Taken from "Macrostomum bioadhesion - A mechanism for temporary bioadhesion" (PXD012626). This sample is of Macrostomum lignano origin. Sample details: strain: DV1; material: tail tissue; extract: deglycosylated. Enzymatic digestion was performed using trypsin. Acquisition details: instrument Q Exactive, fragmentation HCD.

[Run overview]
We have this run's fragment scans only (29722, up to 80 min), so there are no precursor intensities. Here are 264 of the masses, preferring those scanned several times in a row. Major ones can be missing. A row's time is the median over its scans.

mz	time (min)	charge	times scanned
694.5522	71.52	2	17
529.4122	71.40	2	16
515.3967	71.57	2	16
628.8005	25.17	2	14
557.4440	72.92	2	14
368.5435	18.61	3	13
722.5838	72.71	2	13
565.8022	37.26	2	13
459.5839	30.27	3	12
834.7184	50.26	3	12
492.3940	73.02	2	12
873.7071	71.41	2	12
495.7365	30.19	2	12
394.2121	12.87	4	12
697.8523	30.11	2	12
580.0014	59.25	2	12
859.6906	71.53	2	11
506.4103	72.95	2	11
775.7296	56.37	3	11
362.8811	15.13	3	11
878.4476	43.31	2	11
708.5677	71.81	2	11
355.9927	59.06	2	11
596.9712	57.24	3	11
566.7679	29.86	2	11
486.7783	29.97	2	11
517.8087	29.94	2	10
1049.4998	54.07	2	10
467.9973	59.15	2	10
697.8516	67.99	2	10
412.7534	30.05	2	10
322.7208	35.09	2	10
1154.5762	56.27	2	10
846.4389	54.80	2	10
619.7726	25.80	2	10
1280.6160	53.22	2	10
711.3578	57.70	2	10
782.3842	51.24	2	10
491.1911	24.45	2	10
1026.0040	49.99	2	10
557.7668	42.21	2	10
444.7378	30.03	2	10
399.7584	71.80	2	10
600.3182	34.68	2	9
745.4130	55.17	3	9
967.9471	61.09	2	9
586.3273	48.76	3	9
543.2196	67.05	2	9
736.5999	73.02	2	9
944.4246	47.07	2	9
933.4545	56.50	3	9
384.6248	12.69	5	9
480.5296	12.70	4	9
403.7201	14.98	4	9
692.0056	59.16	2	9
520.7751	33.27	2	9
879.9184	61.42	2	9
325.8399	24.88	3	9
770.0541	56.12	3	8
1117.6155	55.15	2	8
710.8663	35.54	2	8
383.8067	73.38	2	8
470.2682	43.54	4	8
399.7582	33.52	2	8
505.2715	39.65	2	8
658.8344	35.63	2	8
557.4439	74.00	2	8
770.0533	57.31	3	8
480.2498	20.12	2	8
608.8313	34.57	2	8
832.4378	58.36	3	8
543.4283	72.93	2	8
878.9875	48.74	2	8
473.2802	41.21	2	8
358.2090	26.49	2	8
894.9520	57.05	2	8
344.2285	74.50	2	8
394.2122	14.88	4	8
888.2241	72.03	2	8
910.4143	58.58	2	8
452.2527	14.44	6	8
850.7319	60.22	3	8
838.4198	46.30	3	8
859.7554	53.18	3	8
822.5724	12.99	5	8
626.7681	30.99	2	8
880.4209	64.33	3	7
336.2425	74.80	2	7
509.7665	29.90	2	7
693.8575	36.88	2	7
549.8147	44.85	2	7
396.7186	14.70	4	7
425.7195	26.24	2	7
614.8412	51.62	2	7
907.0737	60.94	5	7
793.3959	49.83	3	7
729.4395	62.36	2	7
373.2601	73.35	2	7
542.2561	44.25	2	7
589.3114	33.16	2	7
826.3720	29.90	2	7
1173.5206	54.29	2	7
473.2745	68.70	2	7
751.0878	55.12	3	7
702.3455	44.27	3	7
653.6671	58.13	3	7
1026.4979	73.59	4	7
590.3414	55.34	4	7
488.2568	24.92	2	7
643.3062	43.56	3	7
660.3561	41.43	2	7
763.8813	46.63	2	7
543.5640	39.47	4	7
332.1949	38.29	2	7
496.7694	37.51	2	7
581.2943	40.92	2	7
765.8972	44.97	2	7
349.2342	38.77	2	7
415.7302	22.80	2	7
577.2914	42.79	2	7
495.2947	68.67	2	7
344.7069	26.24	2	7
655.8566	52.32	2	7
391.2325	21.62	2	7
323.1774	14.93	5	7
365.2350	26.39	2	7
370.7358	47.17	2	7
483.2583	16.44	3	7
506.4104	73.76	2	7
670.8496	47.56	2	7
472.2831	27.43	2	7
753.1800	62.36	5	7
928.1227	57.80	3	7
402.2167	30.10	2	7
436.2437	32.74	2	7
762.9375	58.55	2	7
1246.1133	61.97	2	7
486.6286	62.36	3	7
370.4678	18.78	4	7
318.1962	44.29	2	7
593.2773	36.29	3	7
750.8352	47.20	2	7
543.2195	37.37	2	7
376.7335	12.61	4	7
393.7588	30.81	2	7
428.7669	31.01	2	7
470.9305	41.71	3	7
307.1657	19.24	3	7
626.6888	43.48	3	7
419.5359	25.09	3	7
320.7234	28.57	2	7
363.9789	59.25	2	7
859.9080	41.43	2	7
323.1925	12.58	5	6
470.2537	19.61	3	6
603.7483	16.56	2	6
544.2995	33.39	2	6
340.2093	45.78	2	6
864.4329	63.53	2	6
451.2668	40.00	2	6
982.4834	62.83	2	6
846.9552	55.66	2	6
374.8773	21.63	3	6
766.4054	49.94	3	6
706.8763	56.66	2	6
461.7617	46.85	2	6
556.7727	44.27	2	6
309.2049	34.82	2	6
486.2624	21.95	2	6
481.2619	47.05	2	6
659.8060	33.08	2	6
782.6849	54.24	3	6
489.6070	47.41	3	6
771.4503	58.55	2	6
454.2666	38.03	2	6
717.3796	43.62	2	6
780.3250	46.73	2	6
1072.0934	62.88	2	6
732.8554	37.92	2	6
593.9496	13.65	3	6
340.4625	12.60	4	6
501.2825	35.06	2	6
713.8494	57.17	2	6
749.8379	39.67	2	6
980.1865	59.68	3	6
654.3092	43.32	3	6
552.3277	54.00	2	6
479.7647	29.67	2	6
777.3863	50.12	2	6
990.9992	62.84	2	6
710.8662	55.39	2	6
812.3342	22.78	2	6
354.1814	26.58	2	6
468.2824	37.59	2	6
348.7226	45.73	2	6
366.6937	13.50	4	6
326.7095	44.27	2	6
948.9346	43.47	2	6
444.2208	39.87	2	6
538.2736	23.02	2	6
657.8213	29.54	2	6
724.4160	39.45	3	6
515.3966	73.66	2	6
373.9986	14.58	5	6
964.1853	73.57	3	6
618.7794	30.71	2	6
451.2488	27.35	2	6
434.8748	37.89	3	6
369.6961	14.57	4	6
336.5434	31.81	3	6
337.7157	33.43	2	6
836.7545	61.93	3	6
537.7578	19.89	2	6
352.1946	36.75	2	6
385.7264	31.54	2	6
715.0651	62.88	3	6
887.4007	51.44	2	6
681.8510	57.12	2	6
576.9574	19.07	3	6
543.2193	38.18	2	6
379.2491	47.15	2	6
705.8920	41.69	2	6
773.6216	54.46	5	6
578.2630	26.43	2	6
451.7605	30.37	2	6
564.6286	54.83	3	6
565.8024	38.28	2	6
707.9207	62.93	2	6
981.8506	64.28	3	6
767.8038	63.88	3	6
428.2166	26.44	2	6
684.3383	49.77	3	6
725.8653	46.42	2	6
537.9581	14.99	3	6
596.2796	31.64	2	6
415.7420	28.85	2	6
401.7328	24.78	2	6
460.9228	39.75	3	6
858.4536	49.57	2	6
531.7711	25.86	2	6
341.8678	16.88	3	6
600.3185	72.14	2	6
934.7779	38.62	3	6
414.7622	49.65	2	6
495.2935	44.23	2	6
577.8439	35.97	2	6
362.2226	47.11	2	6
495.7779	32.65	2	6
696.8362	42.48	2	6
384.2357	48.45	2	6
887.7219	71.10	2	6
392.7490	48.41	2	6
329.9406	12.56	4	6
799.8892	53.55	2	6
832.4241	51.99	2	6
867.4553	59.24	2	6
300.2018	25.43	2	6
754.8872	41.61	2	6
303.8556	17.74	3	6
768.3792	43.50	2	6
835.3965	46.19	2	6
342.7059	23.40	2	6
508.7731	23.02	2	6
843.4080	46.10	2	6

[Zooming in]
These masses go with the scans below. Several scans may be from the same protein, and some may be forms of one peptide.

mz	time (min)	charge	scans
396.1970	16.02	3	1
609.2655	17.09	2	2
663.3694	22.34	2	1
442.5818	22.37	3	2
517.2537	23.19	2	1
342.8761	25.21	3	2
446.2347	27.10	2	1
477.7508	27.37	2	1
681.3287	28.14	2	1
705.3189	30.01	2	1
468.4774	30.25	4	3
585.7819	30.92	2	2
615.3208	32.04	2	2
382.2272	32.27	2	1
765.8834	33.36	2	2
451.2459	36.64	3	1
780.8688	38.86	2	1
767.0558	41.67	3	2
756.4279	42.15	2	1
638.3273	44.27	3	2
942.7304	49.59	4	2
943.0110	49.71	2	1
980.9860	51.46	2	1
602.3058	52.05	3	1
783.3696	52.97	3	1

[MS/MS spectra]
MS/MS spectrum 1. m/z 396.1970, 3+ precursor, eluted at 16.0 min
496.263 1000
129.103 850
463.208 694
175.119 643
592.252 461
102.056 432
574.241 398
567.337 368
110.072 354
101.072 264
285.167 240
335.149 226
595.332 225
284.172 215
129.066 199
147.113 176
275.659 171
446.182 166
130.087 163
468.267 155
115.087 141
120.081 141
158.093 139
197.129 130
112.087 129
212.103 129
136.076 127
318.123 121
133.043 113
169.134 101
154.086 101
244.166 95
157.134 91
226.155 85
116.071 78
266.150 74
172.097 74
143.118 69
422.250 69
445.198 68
Rank 1: GARPNVEQC[Carbamidomethyl]R (confidence 99%)
Peak labels: {"175.119": "y1", "335.149": "y2", "463.208": "y3", "592.252": "y4", "129.066": "b2", "285.167": "b3", "496.263": "b5", "595.332": "b6", "158.093": "y1-NH3", "318.123": "y2-NH3", "445.198": "y3-H2O", "446.182": "y3-NH3", "574.241": "y4-H2O", "101.072": "a2", "468.267": "a5", "567.337": "a6", "212.103": "int PN", "102.056": "imm. E", "112.087": "imm. R-NH3", "133.043": "imm. C(cam)"}

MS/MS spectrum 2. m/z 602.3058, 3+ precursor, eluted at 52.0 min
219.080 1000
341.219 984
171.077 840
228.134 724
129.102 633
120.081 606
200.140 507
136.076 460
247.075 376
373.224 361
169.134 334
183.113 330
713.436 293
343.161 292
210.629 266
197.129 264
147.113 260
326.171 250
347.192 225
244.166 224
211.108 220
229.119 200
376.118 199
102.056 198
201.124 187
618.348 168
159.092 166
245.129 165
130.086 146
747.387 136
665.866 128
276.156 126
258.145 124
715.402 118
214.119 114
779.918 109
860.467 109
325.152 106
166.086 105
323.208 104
Rank 1: DMEVNIDKLESAIAEK (confidence 99%)
Peak labels: {"147.113": "y1", "276.156": "y2", "347.192": "y3", "618.348": "y6", "747.387": "y7", "860.467": "y8", "665.866": "y12²⁺", "715.402": "y13²⁺", "779.918": "y14²⁺", "247.075": "b2", "376.118": "b3", "129.102": "y1-H2O", "130.086": "y1-NH3", "258.145": "y2-H2O", "219.080": "a2", "325.152": "int EVN-H2O", "343.161": "int EVN", "102.056": "imm. E"}

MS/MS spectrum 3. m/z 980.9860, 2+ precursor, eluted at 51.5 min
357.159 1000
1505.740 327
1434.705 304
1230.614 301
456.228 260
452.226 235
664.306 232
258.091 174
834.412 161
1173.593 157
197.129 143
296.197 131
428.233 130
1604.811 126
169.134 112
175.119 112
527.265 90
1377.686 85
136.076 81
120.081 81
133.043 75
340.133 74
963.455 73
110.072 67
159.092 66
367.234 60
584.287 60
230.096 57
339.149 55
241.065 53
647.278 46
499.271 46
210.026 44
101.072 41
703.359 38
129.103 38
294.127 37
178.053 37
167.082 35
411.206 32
Rank 1: C[Carbamidomethyl]PVVAGFGPIEGLPDYNR (confidence 99%)
Peak labels: {"175.119": "y1", "452.226": "y3", "664.306": "y5", "834.412": "y7", "963.455": "y8", "1173.593": "y10", "1230.614": "y11", "1377.686": "y12", "1434.705": "y13", "1505.740": "y14", "1604.811": "y15", "258.091": "b2", "357.159": "b3", "456.228": "b4", "527.265": "b5", "584.287": "b6", "647.278": "y5-NH3", "339.149": "b3-H2O", "133.043": "a1", "230.096": "a2", "428.233": "a4", "499.271": "a5", "169.134": "int PV-CO", "197.129": "int PV", "296.197": "int PVV", "367.234": "int PVVA", "120.081": "imm. F", "136.076": "imm. Y"}

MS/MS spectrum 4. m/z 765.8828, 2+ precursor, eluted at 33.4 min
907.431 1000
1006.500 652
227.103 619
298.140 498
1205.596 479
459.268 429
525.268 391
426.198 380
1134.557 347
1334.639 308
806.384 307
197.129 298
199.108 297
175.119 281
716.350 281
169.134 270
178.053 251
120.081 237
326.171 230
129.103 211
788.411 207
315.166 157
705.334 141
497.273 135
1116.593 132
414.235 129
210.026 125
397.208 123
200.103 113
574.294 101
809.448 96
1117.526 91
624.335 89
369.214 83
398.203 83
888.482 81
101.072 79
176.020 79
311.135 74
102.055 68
Rank 1: VPEAQVTTMDNGLR (confidence 99%)
Peak labels: {"175.119": "y1", "459.268": "y4", "574.294": "y5", "705.334": "y6", "806.384": "y7", "907.431": "y8", "1006.500": "y9", "1134.557": "y10", "1205.596": "y11", "1334.639": "y12", "716.350": "y13²⁺", "197.129": "b2", "326.171": "b3", "397.208": "b4", "525.268": "b5", "624.335": "b6", "1117.526": "y10-NH3", "169.134": "a2", "369.214": "a4", "497.273": "a5", "199.108": "int PE-CO", "200.103": "int AQ", "227.103": "int PE", "298.140": "int PEA", "426.198": "int PEAQ", "101.072": "imm. Q", "102.055": "imm. E"}

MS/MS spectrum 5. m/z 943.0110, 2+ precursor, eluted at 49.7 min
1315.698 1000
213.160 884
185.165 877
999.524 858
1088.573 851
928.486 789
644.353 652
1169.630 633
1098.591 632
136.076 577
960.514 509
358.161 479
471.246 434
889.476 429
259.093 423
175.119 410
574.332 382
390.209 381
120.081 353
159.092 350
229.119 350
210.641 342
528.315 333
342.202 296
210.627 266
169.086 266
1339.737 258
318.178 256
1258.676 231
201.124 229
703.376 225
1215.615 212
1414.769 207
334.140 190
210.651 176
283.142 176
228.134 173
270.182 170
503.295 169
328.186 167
Rank 1: LVEEVGGIQASVEALSQR (confidence 99%)
Peak labels: {"175.119": "y1", "390.209": "y3", "503.295": "y4", "574.332": "y5", "703.376": "y6", "889.476": "y8", "960.514": "y9", "1088.573": "y10", "1258.676": "y12", "1315.698": "y13", "1414.769": "y14", "213.160": "b2", "342.202": "b3", "471.246": "b4", "185.165": "a2", "201.124": "int LS", "228.134": "int GGI", "229.119": "int VE", "259.093": "int EE", "358.161": "int VEE"}

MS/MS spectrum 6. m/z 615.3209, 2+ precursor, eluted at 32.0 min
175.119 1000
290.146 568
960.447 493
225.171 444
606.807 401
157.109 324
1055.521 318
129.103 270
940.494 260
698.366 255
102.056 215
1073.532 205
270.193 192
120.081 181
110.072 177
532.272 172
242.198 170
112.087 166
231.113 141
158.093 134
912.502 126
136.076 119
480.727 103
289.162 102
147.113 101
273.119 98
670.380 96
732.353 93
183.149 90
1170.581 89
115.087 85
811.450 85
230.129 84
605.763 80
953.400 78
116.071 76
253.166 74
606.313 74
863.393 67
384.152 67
Rank 1: RIPMAELEDR (confidence 99%)
Peak labels: {"175.119": "y1", "290.146": "y2", "532.272": "y4", "732.353": "y6", "863.393": "y7", "960.447": "y8", "480.727": "y8²⁺", "1073.532": "y9", "270.193": "b2", "698.366": "b6", "811.450": "b7", "940.494": "b8", "1055.521": "b9", "157.109": "y1-H2O", "158.093": "y1-NH3", "273.119": "y2-NH3", "253.166": "b2-NH3", "242.198": "a2", "912.502": "a8", "606.313": "precursor-H2O²⁺", "606.807": "precursor-NH3²⁺", "102.056": "imm. E", "112.087": "imm. R-NH3"}

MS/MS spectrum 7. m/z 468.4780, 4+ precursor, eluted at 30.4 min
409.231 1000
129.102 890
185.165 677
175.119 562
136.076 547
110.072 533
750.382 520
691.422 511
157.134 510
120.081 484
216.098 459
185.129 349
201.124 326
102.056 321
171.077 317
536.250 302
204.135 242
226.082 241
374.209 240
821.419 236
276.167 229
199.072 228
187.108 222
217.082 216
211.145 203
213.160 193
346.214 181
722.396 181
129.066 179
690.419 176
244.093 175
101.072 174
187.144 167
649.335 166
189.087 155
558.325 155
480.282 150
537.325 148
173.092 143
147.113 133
Rank 1: TDIQHYAEDNFKPHR (confidence 90%)
Peak labels: {"175.119": "y1", "409.231": "y3", "537.325": "y4", "217.082": "b2", "199.072": "b2-H2O", "189.087": "a2", "101.072": "imm. Q", "102.056": "imm. E", "110.072": "imm. H", "120.081": "imm. F", "136.076": "imm. Y"}

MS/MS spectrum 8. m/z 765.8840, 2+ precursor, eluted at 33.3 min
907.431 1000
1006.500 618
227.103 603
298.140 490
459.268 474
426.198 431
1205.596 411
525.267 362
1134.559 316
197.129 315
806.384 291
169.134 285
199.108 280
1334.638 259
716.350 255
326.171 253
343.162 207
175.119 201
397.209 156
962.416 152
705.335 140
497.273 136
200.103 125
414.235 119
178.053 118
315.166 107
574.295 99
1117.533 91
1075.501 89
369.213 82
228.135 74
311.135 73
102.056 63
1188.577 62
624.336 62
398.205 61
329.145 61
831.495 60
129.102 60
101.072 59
The same precursor as scan 4 and at about the same time. Recurring here: that scan's y6, y7, y8, y9, y10, y11, y12 and y13²⁺.
Rank 1: VPEAQVTTMDNGLR (confidence 99%)
Peak labels: {"175.119": "y1", "459.268": "y4", "574.295": "y5", "705.335": "y6", "806.384": "y7", "907.431": "y8", "1006.500": "y9", "1134.559": "y10", "1205.596": "y11", "1334.638": "y12", "716.350": "y13²⁺", "197.129": "b2", "326.171": "b3", "397.209": "b4", "525.267": "b5", "624.336": "b6", "1117.533": "y10-NH3", "1188.577": "y11-NH3", "169.134": "a2", "369.213": "a4", "497.273": "a5", "199.108": "int PE-CO", "200.103": "int AQ", "227.103": "int PE", "228.135": "int QV", "298.140": "int PEA", "311.135": "int EAQ-H2O", "329.145": "int EAQ", "426.198": "int PEAQ", "101.072": "imm. Q", "102.056": "imm. E"}

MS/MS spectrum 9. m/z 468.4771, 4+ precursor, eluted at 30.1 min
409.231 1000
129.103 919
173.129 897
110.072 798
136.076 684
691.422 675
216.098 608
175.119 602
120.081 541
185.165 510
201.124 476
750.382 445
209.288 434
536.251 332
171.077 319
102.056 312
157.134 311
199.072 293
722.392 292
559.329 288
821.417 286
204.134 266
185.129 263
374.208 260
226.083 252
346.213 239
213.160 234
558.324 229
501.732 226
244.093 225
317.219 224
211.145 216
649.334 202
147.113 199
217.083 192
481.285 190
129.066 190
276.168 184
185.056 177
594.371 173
Same precursor as scan 7 and at about the same time. Recurring here: that scan's b2, y1 and y3.
Rank 1: TDIQHYAEDNFKPHR (confidence 60%)
Peak labels: {"175.119": "y1", "409.231": "y3", "217.083": "b2", "199.072": "b2-H2O", "102.056": "imm. E", "110.072": "imm. H", "120.081": "imm. F", "136.076": "imm. Y"}

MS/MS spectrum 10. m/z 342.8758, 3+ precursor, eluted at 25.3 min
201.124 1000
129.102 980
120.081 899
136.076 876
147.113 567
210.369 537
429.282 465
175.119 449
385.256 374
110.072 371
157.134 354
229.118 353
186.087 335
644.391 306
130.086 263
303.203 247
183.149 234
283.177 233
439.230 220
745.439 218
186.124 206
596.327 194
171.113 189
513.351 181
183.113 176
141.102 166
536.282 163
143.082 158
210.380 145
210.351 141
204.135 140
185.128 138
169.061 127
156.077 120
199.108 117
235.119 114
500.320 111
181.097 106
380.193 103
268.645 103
Rank 1: LAPTMKPIR (confidence 99%)
Peak labels: {"175.119": "y1", "385.256": "y3", "513.351": "y4", "644.391": "y5", "745.439": "y6", "185.128": "b2", "157.134": "a2"}

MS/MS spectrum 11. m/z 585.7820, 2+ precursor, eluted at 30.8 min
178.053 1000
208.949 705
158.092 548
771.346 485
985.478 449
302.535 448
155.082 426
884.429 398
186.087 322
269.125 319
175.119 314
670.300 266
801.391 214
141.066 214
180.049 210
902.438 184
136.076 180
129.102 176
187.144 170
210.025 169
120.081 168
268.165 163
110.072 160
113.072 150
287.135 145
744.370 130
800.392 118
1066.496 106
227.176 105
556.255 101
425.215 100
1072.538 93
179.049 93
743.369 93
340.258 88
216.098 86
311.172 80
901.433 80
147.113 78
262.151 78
Rank 1: NATLTNMYSR (confidence 99%)
Peak labels: {"175.119": "y1", "262.151": "y2", "425.215": "y3", "556.255": "y4", "670.300": "y5", "771.346": "y6", "884.429": "y7", "985.478": "y8", "186.087": "b2", "287.135": "b3", "269.125": "b3-H2O", "158.092": "a2", "136.076": "imm. Y"}

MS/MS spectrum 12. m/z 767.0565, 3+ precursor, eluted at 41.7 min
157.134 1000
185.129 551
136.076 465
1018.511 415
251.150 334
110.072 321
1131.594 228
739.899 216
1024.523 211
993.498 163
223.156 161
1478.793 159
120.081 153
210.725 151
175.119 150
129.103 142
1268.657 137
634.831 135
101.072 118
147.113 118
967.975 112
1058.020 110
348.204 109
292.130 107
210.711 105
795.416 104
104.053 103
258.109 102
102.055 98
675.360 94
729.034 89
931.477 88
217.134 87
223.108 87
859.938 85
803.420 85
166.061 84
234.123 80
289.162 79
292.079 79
Rank 1: ALESYQEPLHISQQC[Carbamidomethyl]LINR (confidence 99%)
Peak labels: {"175.119": "y1", "289.162": "y2", "675.360": "y5", "803.420": "y6", "931.477": "y7", "1018.511": "y8", "1131.594": "y9", "1268.657": "y10", "634.831": "y10²⁺", "1478.793": "y12", "739.899": "y12²⁺", "993.498": "y16²⁺", "1058.020": "y17²⁺", "185.129": "b2", "795.416": "y13-H2O²⁺", "859.938": "y14-NH3²⁺", "157.134": "a2", "223.156": "int LH-CO", "251.150": "int LH", "258.109": "int QE", "292.130": "int YQ", "348.204": "int PLH", "101.072": "imm. Q", "102.055": "imm. E", "110.072": "imm. H", "136.076": "imm. Y"}

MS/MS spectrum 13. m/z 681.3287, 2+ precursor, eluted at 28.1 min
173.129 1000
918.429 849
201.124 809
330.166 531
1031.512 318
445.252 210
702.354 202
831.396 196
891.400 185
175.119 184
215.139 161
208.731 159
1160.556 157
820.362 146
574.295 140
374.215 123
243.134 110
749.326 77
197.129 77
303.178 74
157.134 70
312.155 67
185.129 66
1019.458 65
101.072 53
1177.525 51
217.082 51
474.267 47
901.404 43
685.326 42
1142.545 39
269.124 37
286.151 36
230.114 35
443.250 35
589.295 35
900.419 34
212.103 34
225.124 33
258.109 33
Rank 1: LAGTQAAC[Carbamidomethyl]DELGR (confidence 90%)
Peak labels: {"175.119": "y1", "474.267": "y4", "589.295": "y5", "749.326": "y6", "820.362": "y7", "891.400": "y8", "1019.458": "y9", "1177.525": "y11", "185.129": "b2", "157.134": "a2", "101.072": "imm. Q"}
Likely co-fragmented peptide: SLEISEQEAAQR, 2+, precursor 680.84. Ions: b2 201.124, y2 303.178, b3 330.166, y3 374.215, b4 443.250, y4 445.252, y5 574.295, y6 702.354, y7 831.396, y8 918.429, y9 1031.512, y10 1160.556

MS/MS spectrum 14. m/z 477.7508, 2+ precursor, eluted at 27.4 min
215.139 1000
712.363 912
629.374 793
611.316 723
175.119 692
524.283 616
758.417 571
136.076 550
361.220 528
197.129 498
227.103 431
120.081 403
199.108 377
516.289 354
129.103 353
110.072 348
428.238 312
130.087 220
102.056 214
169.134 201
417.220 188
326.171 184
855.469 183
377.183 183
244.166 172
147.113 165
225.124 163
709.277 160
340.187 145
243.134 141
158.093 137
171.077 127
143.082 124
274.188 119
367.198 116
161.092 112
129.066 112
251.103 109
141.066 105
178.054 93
Rank 1: ELTSYSVR (confidence 98%)
Peak labels: {"175.119": "y1", "274.188": "y2", "361.220": "y3", "524.283": "y4", "611.316": "y5", "712.363": "y6", "243.134": "b2", "158.093": "y1-NH3", "225.124": "b2-H2O", "326.171": "b3-H2O", "102.056": "a1", "215.139": "a2", "251.103": "int SY", "136.076": "imm. Y"}

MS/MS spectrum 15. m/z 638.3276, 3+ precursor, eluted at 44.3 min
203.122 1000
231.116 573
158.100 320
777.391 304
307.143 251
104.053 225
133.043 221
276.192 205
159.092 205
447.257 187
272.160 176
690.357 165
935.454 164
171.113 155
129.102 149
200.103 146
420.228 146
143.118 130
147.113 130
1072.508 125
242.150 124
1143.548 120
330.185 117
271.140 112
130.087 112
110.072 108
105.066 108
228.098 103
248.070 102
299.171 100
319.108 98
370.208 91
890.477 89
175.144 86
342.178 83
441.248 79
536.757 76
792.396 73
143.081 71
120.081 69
Rank 1: MVVAAAGAVAHSELADLC[Carbamidomethyl]K (confidence 90%)
Peak labels: {"147.113": "y1", "307.143": "y2", "420.228": "y3", "935.454": "y8", "1072.508": "y9", "536.757": "y9²⁺", "1143.548": "y10", "792.396": "y16²⁺", "231.116": "b2", "330.185": "b3", "129.102": "y1-H2O", "130.087": "y1-NH3", "203.122": "a2", "143.081": "int AA", "143.118": "int VA-CO", "171.113": "int VA", "200.103": "int AAG", "242.150": "int VAA", "271.140": "int AAAG", "299.171": "int AGAV", "104.053": "imm. M", "110.072": "imm. H", "133.043": "imm. C(cam)"}

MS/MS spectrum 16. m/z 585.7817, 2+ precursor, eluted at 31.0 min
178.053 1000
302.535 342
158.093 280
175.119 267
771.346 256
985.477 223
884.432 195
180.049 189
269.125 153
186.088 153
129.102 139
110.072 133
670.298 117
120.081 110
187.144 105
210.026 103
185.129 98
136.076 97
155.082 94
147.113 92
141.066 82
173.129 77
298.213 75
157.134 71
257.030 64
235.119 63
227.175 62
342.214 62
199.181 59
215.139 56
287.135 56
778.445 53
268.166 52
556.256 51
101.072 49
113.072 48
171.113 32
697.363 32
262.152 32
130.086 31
The same precursor as scan 11 and at about the same time. Shared peaks include scan 11's b3, y1, y2, y4, y5, y6, y7 and y8.
Rank 1: NATLTNMYSR (confidence 99%)
Peak labels: {"175.119": "y1", "262.152": "y2", "556.256": "y4", "670.298": "y5", "771.346": "y6", "884.432": "y7", "985.477": "y8", "186.088": "b2", "287.135": "b3", "269.125": "b3-H2O", "158.093": "a2", "136.076": "imm. Y"}

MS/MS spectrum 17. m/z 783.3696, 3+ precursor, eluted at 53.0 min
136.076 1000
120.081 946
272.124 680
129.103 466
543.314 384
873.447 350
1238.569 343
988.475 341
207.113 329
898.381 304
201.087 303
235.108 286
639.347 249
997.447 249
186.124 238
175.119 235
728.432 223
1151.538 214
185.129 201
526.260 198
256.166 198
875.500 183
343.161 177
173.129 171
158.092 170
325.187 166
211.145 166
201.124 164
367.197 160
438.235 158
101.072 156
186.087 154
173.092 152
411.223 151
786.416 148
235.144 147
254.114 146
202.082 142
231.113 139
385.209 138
Rank 1: QAHDAFNGGVLSYDSFLTSYR (confidence 99%)
Peak labels: {"175.119": "y1", "526.260": "y4", "639.347": "y5", "786.416": "y6", "873.447": "y7", "988.475": "y8", "1151.538": "y9", "1238.569": "y10", "898.381": "b9", "997.447": "b10", "158.092": "y1-NH3", "101.072": "a1", "173.129": "int LS-CO", "201.124": "int LS", "207.113": "int SF-CO", "235.108": "int SF", "120.081": "imm. F", "136.076": "imm. Y"}

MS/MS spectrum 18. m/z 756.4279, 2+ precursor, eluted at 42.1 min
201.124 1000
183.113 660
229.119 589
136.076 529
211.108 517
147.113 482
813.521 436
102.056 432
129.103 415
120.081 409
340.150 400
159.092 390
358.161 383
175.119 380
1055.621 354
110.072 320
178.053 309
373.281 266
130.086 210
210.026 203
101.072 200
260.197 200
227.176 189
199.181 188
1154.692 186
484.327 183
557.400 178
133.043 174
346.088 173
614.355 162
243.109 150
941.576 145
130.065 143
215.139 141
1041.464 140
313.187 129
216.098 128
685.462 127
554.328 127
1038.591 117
Rank 1: EVEVNQGAQALLLK (confidence 99%)
Peak labels: {"147.113": "y1", "260.197": "y2", "373.281": "y3", "557.400": "y5", "685.462": "y6", "813.521": "y8", "941.576": "y9", "1055.621": "y10", "1154.692": "y11", "229.119": "b2", "358.161": "b3", "129.103": "y1-H2O", "130.086": "y1-NH3", "1038.591": "y10-NH3", "211.108": "b2-H2O", "340.150": "b3-H2O", "102.056": "a1", "201.124": "a2", "199.181": "int LL-CO", "227.176": "int LL", "243.109": "int NQ", "313.187": "int QAL", "101.072": "imm. Q"}

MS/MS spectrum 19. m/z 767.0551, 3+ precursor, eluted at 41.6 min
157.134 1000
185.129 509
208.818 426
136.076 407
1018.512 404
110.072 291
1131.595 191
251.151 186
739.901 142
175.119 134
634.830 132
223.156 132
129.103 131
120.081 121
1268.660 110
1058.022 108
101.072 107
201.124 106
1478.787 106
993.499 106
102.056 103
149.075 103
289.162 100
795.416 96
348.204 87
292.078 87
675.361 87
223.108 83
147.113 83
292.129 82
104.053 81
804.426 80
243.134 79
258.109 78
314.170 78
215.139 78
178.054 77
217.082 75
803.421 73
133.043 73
The same precursor as scan 12 and at about the same time. Recurring here: scan 12's y8, y9, y10, y10²⁺, y12, y12²⁺, y16²⁺ and y17²⁺.
Rank 1: ALESYQEPLHISQQC[Carbamidomethyl]LINR (confidence 99%)
Peak labels: {"175.119": "y1", "289.162": "y2", "675.361": "y5", "803.421": "y6", "1018.512": "y8", "1131.595": "y9", "1268.660": "y10", "634.830": "y10²⁺", "1478.787": "y12", "739.901": "y12²⁺", "804.426": "y13²⁺", "993.499": "y16²⁺", "1058.022": "y17²⁺", "185.129": "b2", "314.170": "b3", "795.416": "y13-H2O²⁺", "157.134": "a2", "201.124": "int IS", "215.139": "int LE-CO", "217.082": "int ES", "223.156": "int LH-CO", "243.134": "int LE", "251.151": "int LH", "258.109": "int QE", "292.129": "int YQ", "348.204": "int PLH", "101.072": "imm. Q", "102.056": "imm. E", "110.072": "imm. H", "133.043": "imm. C(cam)", "136.076": "imm. Y"}

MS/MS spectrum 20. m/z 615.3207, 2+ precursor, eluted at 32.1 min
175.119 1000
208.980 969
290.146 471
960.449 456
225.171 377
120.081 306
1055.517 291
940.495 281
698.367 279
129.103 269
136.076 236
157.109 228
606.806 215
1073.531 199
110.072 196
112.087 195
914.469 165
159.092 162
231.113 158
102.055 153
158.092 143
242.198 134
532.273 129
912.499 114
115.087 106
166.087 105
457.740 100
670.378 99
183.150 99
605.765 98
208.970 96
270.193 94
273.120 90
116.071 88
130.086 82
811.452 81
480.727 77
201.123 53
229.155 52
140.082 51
The same precursor as scan 6 and at about the same time. The peaks in common include that scan's b8, b9, y1, y2, y4, y8, y8²⁺ and y9.
Rank 1: RIPMAELEDR (confidence 99%)
Peak labels: {"175.119": "y1", "290.146": "y2", "532.273": "y4", "960.449": "y8", "480.727": "y8²⁺", "1073.531": "y9", "270.193": "b2", "698.367": "b6", "811.452": "b7", "940.495": "b8", "1055.517": "b9", "157.109": "y1-H2O", "158.092": "y1-NH3", "273.120": "y2-NH3", "242.198": "a2", "912.499": "a8", "606.806": "precursor-NH3²⁺", "102.055": "imm. E", "112.087": "imm. R-NH3"}

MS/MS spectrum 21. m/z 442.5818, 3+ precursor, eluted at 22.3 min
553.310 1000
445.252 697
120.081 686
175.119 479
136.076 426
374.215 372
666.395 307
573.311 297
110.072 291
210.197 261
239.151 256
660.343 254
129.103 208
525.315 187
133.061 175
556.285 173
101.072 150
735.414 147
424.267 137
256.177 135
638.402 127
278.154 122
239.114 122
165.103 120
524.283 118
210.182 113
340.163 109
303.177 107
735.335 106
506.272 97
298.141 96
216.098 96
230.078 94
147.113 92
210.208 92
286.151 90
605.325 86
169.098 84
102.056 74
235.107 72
Rank 1: VRPAELSQAAQR (confidence 99%)
Peak labels: {"175.119": "y1", "303.177": "y2", "374.215": "y3", "445.252": "y4", "573.311": "y5", "660.343": "y6", "256.177": "b2", "424.267": "b4", "553.310": "b5", "666.395": "b6", "286.151": "y2-NH3", "556.285": "y5-NH3", "605.325": "y11-NH3²⁺", "239.151": "b2-NH3", "735.414": "b7-H2O", "525.315": "a5", "638.402": "a6", "169.098": "int PA", "216.098": "int SQ", "298.141": "int PAE", "101.072": "imm. Q", "102.056": "imm. E"}

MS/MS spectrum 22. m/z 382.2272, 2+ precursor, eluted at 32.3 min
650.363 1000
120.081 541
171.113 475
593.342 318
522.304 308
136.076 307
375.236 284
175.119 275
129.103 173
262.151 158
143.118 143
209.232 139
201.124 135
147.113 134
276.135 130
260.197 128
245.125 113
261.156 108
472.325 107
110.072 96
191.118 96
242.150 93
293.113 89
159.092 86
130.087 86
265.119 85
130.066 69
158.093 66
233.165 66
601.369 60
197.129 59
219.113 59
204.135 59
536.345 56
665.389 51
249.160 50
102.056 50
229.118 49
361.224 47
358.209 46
Rank 1: LGAFISR (confidence 99%)
Peak labels: {"175.119": "y1", "262.151": "y2", "375.236": "y3", "522.304": "y4", "593.342": "y5", "650.363": "y6", "171.113": "b2", "242.150": "b3", "158.093": "y1-NH3", "245.125": "y2-NH3", "358.209": "y3-NH3", "143.118": "a2", "191.118": "int AF-CO", "201.124": "int IS", "219.113": "int AF", "276.135": "int GAF", "120.081": "imm. F"}

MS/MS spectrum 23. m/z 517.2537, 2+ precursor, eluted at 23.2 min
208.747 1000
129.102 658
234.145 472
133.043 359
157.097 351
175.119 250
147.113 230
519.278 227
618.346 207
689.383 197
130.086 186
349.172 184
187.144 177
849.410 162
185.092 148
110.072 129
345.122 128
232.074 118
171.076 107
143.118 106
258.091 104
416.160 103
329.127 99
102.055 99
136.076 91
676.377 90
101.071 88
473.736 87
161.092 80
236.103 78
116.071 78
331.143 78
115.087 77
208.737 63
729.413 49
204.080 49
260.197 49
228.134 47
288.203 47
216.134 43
Rank 1: SPC[Carbamidomethyl]AVGIDSK (confidence 99%)
Peak labels: {"147.113": "y1", "234.145": "y2", "349.172": "y3", "519.278": "y5", "618.346": "y6", "689.383": "y7", "849.410": "y8", "473.736": "y9²⁺", "185.092": "b2", "345.122": "b3", "416.160": "b4", "129.102": "y1-H2O", "130.086": "y1-NH3", "216.134": "y2-H2O", "157.097": "a2", "228.134": "int AVG", "329.127": "int PC[Carbamidomethyl]A", "331.143": "int C[Carbamidomethyl]AV", "133.043": "imm. C(cam)"}

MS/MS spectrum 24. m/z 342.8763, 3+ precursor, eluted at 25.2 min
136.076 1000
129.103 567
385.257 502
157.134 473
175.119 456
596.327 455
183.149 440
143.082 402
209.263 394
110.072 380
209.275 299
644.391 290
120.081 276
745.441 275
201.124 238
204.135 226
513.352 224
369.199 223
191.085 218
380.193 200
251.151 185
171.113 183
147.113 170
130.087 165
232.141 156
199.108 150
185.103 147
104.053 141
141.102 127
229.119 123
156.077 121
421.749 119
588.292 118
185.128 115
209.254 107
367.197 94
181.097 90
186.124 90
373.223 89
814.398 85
Same precursor as scan 10 and at about the same time. The peaks in common include scan 10's b2, y1, y3, y4, y5 and y6.
Rank 1: LAPTMKPIR (confidence 99%)
Peak labels: {"175.119": "y1", "385.257": "y3", "513.352": "y4", "644.391": "y5", "745.441": "y6", "373.223": "y6²⁺", "421.749": "y7²⁺", "185.128": "b2", "157.134": "a2", "104.053": "imm. M"}

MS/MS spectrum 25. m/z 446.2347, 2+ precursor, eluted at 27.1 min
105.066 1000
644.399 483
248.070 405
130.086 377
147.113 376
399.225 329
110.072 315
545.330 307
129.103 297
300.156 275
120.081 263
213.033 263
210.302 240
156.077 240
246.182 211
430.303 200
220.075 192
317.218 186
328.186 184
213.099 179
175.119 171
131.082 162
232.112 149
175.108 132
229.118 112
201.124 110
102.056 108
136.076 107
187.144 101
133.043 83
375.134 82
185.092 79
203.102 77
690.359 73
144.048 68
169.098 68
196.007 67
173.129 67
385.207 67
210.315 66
Rank 1: SC[Carbamidomethyl]VDIAVK (confidence 98%)
Peak labels: {"147.113": "y1", "246.182": "y2", "317.218": "y3", "430.303": "y4", "545.330": "y5", "644.399": "y6", "248.070": "b2", "129.103": "y1-H2O", "130.086": "y1-NH3", "220.075": "a2", "300.156": "int DIA", "328.186": "int VDI", "375.134": "int C[Carbamidomethyl]VD", "399.225": "int VDIA", "133.043": "imm. C(cam)"}

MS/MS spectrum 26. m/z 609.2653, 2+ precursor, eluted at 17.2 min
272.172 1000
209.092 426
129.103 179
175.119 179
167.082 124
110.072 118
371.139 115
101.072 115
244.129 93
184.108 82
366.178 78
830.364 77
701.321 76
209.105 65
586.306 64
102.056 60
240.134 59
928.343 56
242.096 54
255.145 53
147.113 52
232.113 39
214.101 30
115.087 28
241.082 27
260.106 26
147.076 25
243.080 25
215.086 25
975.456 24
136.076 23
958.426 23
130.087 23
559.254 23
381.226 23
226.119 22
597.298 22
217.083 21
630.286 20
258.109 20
Rank 1: QMQEAENDPR (confidence 99%)
Peak labels: {"175.119": "y1", "272.172": "y2", "630.286": "y5", "701.321": "y6", "830.364": "y7", "958.426": "y8", "260.106": "b2", "255.145": "y2-NH3", "242.096": "b2-H2O", "243.080": "b2-NH3", "371.139": "b3-NH3", "928.343": "b8-H2O", "101.072": "a1", "232.113": "a2", "258.109": "int QE", "102.056": "imm. E"}

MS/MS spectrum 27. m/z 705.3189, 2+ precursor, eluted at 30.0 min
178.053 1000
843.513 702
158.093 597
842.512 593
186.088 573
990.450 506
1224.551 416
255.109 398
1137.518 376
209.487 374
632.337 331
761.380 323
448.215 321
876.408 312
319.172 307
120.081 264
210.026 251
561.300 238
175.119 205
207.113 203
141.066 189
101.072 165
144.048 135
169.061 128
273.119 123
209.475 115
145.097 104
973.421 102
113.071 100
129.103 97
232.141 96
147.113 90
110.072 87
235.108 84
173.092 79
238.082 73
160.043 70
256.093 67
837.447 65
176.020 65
Rank 1: NASFNDEAIESGR (confidence 99%)
Peak labels: {"175.119": "y1", "232.141": "y2", "319.172": "y3", "448.215": "y4", "561.300": "y5", "632.337": "y6", "761.380": "y7", "876.408": "y8", "990.450": "y9", "1137.518": "y10", "1224.551": "y11", "186.088": "b2", "273.119": "b3", "973.421": "y9-NH3", "169.061": "b2-NH3", "255.109": "b3-H2O", "256.093": "b3-NH3", "158.093": "a2", "207.113": "int SF-CO", "235.108": "int SF", "120.081": "imm. F"}

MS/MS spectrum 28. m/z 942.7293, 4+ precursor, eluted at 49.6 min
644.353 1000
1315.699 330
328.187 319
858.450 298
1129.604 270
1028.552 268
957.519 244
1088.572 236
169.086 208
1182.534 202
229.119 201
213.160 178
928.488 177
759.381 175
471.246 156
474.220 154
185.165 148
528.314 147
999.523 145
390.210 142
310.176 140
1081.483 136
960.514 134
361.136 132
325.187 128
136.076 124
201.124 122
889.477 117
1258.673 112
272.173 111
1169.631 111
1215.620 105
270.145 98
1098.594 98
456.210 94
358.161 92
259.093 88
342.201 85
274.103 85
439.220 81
Rank 1: GARPN[Deamidated]VEQC[Carbamidomethyl]RDPAQFRLVEEVGGIQASVEALSQR (confidence 35%); else GARPNVEQ[Deamidated]C[Carbamidomethyl]RDPAQFRLVEEVGGIQASVEALSQR (confidence 10%); else GARPNVEQC[Carbamidomethyl]RDPAQ[Deamidated]FRLVEEVGGIQASVEALSQR (confidence 10%)
Peak labels for the first candidate: {"390.210": "y3", "889.477": "y8", "960.514": "y9", "1088.572": "y10", "1258.673": "y12", "1315.699": "y13"}

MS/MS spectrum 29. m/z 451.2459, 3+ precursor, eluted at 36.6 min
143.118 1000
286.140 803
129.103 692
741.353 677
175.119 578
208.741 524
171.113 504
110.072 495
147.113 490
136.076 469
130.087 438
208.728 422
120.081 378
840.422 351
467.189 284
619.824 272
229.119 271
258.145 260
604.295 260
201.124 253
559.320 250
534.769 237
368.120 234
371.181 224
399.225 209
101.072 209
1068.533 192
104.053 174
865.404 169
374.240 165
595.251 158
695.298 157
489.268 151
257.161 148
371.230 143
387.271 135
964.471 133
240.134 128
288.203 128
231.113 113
Rank 1: IGIDLVHDDVQK (confidence 99%)
Peak labels: {"147.113": "y1", "374.240": "y3", "489.268": "y4", "604.295": "y5", "741.353": "y6", "371.181": "y6²⁺", "840.422": "y7", "1068.533": "y9", "534.769": "y9²⁺", "619.824": "y11²⁺", "171.113": "b2", "399.225": "b4", "129.103": "y1-H2O", "130.087": "y1-NH3", "257.161": "y2-H2O", "258.145": "y2-NH3", "143.118": "a2", "371.230": "a4", "201.124": "int ID-CO", "229.119": "int ID", "286.140": "int GID", "368.120": "int HDD", "467.189": "int VHDD", "101.072": "imm. Q", "110.072": "imm. H"}

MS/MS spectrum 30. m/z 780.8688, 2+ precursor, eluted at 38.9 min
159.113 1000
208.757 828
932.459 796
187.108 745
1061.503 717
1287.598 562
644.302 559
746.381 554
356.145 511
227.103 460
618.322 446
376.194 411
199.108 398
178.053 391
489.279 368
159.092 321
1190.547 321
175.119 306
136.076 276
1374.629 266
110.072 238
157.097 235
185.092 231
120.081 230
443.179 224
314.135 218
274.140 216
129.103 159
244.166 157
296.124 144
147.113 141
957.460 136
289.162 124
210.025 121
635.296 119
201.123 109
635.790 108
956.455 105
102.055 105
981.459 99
Rank 1: SVSPEEWQELSNR (confidence 99%)
Peak labels: {"175.119": "y1", "289.162": "y2", "376.194": "y3", "489.279": "y4", "618.322": "y5", "746.381": "y6", "932.459": "y7", "1061.503": "y8", "1190.547": "y9", "1287.598": "y10", "644.302": "y10²⁺", "1374.629": "y11", "187.108": "b2", "274.140": "b3", "635.296": "y10-H2O²⁺", "635.790": "y10-NH3²⁺", "159.113": "a2", "157.097": "int SP-CO", "185.092": "int SP", "199.108": "int PE-CO", "201.123": "int LS", "227.103": "int PE", "296.124": "int SPE-H2O", "314.135": "int SPE", "356.145": "int PEE", "443.179": "int SPEE", "102.055": "imm. E", "159.092": "imm. W"}

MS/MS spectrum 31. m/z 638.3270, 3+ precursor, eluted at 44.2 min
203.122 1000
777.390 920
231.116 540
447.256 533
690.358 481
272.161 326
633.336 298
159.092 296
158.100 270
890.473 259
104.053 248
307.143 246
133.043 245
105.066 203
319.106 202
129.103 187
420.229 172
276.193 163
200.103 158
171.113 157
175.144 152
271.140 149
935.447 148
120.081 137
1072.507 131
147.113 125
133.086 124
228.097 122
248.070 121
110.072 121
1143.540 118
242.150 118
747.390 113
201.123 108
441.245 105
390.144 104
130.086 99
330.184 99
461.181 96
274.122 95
The same precursor as scan 15 and at about the same time. The peaks in common include scan 15's b2, b3, y1, y2, y3, y8, y9 and y10.
Rank 1: MVVAAAGAVAHSELADLC[Carbamidomethyl]K (confidence 90%)
Peak labels: {"147.113": "y1", "307.143": "y2", "420.229": "y3", "935.447": "y8", "1072.507": "y9", "1143.540": "y10", "231.116": "b2", "330.184": "b3", "129.103": "y1-H2O", "130.086": "y1-NH3", "203.122": "a2", "200.103": "int AAG", "242.150": "int VAA", "271.140": "int AAAG", "104.053": "imm. M", "110.072": "imm. H", "133.043": "imm. C(cam)"}

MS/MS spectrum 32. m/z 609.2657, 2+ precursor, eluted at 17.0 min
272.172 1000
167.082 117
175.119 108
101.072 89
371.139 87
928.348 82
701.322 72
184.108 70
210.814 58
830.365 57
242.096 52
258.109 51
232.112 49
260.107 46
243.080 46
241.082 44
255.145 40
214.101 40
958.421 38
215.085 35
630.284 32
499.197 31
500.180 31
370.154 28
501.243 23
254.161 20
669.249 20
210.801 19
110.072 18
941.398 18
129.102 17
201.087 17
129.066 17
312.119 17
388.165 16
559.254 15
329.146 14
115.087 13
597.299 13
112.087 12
The same precursor as scan 26 and at about the same time. Shared peaks include that scan's b2, y1, y2, y5, y6, y7 and y8.
Rank 1: QMQEAENDPR (confidence 99%)
Peak labels: {"175.119": "y1", "272.172": "y2", "501.243": "y4", "630.284": "y5", "701.322": "y6", "830.365": "y7", "958.421": "y8", "260.107": "b2", "388.165": "b3", "254.161": "y2-H2O", "255.145": "y2-NH3", "941.398": "y8-NH3", "242.096": "b2-H2O", "243.080": "b2-NH3", "370.154": "b3-H2O", "371.139": "b3-NH3", "499.197": "b4-H2O", "500.180": "b4-NH3", "928.348": "b8-H2O", "101.072": "a1", "232.112": "a2", "201.087": "int EA", "258.109": "int QE", "329.146": "int QEA", "112.087": "imm. R-NH3"}

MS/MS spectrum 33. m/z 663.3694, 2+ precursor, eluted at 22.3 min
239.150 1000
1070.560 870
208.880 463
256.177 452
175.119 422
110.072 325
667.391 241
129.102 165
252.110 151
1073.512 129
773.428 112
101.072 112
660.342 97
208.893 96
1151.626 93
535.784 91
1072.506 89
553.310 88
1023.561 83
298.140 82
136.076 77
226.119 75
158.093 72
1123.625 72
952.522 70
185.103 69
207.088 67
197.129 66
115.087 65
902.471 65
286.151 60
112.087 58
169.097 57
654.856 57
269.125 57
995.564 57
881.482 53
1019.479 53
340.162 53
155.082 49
The same neutral mass as scan 21, at another charge and at about the same time. Shared peaks include that scan's b2, b5, y1 and y6.
Rank 1: VRPAELSQAAQR (confidence 99%)
Peak labels: {"175.119": "y1", "660.342": "y6", "773.428": "y7", "902.471": "y8", "1070.560": "y10", "535.784": "y10²⁺", "256.177": "b2", "553.310": "b5", "881.482": "b8", "952.522": "b9", "1023.561": "b10", "1151.626": "b11", "158.093": "y1-NH3", "286.151": "y2-NH3", "239.150": "b2-NH3", "995.564": "a10", "1123.625": "a11", "654.856": "precursor-NH3²⁺", "169.097": "int PA", "298.140": "int PAE", "101.072": "imm. Q", "112.087": "imm. R-NH3"}

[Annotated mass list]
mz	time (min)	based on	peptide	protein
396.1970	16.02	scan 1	GARPNVEQC[Carbamidomethyl]R	Tektin (A0A267DYJ2)
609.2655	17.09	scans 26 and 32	QMQEAENDPR	Mitochondrial processing peptidase beta subunit (A0A1I8IEM8)
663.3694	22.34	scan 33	VRPAELSQAAQR	Mitochondrial processing peptidase beta subunit (A0A1I8IEM8)
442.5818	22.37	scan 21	VRPAELSQAAQR	Mitochondrial processing peptidase beta subunit (A0A1I8IEM8)
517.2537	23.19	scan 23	SPC[Carbamidomethyl]AVGIDSK	Tektin (A0A267DYJ2)
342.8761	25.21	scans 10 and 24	LAPTMKPIR	Mitochondrial processing peptidase beta subunit (A0A1I8IEM8)
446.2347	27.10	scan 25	SC[Carbamidomethyl]VDIAVK	Tektin (A0A267DYJ2)
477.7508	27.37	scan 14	ELTSYSVR	Mitochondrial processing peptidase beta subunit (A0A1I8IEM8)
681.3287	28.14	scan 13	LAGTQAAC[Carbamidomethyl]DELGR	Mitochondrial processing peptidase beta subunit (A0A1I8IEM8)
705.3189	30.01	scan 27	NASFNDEAIESGR	Mitochondrial processing peptidase beta subunit (A0A1I8IEM8)
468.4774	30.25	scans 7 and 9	TDIQHYAEDNFKPHR	Mitochondrial processing peptidase beta subunit (A0A1I8IEM8)
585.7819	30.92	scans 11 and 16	NATLTNMYSR	Mitochondrial processing peptidase beta subunit (A0A1I8IEM8)
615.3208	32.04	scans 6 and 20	RIPMAELEDR	Mitochondrial processing peptidase beta subunit (A0A1I8IEM8)
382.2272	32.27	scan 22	LGAFISR	Tektin (A0A267DYJ2)
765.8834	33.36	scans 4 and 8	VPEAQVTTMDNGLR	Mitochondrial processing peptidase beta subunit (A0A1I8IEM8)
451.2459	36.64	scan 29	IGIDLVHDDVQK	Tektin (A0A267DYJ2)
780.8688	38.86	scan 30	SVSPEEWQELSNR	Tektin (A0A267DYJ2)
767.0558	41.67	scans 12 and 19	ALESYQEPLHISQQC[Carbamidomethyl]LINR	Tektin (A0A267DYJ2)
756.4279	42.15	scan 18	EVEVNQGAQALLLK	Tektin (A0A267DYJ2)
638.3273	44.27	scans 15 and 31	MVVAAAGAVAHSELADLC[Carbamidomethyl]K	Mitochondrial processing peptidase beta subunit (A0A1I8IEM8)
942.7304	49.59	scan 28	GARPN[Deamidated]VEQC[Carbamidomethyl]RDPAQFRLVEEVGGIQASVEALSQR (only a guess)	Tektin (A0A267DYJ2), if the peptide is right
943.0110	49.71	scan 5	LVEEVGGIQASVEALSQR	Tektin (A0A267DYJ2)
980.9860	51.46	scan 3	C[Carbamidomethyl]PVVAGFGPIEGLPDYNR	Mitochondrial processing peptidase beta subunit (A0A1I8IEM8)
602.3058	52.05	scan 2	DMEVNIDKLESAIAEK	Tektin (A0A267DYJ2)
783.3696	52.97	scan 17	QAHDAFNGGVLSYDSFLTSYR	Mitochondrial processing peptidase beta subunit (A0A1I8IEM8)

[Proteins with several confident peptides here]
- Scans 1, 2, 5, 12, 18, 19, 22, 23, 25, 29 and 30: 10 peptides of Tektin (BOX15_Mlig028559g3, A0A267DYJ2). These scans cover residues 99-105, 109-127, 131-142, 147-160, 209-231, 266-273, 299-314, 329-338 and 345-362 of its 410 residues. Scan 28 may belong here too.
- Scans 3, 4, 6, 7, 8, 10, 11, 13, 14, 15, 16, 17, 20, 21, 24, 26, 27, 31, 32 and 33: 13 peptides of Mitochondrial processing peptidase beta subunit (A0A1I8IEM8). These scans cover residues 47-60, 129-136, 155-167, 173-182, 216-249, 262-270, 332-352, 396-418, 426-435, 439-450 and 456-473 of its 486 residues. Scan 9 may belong here too.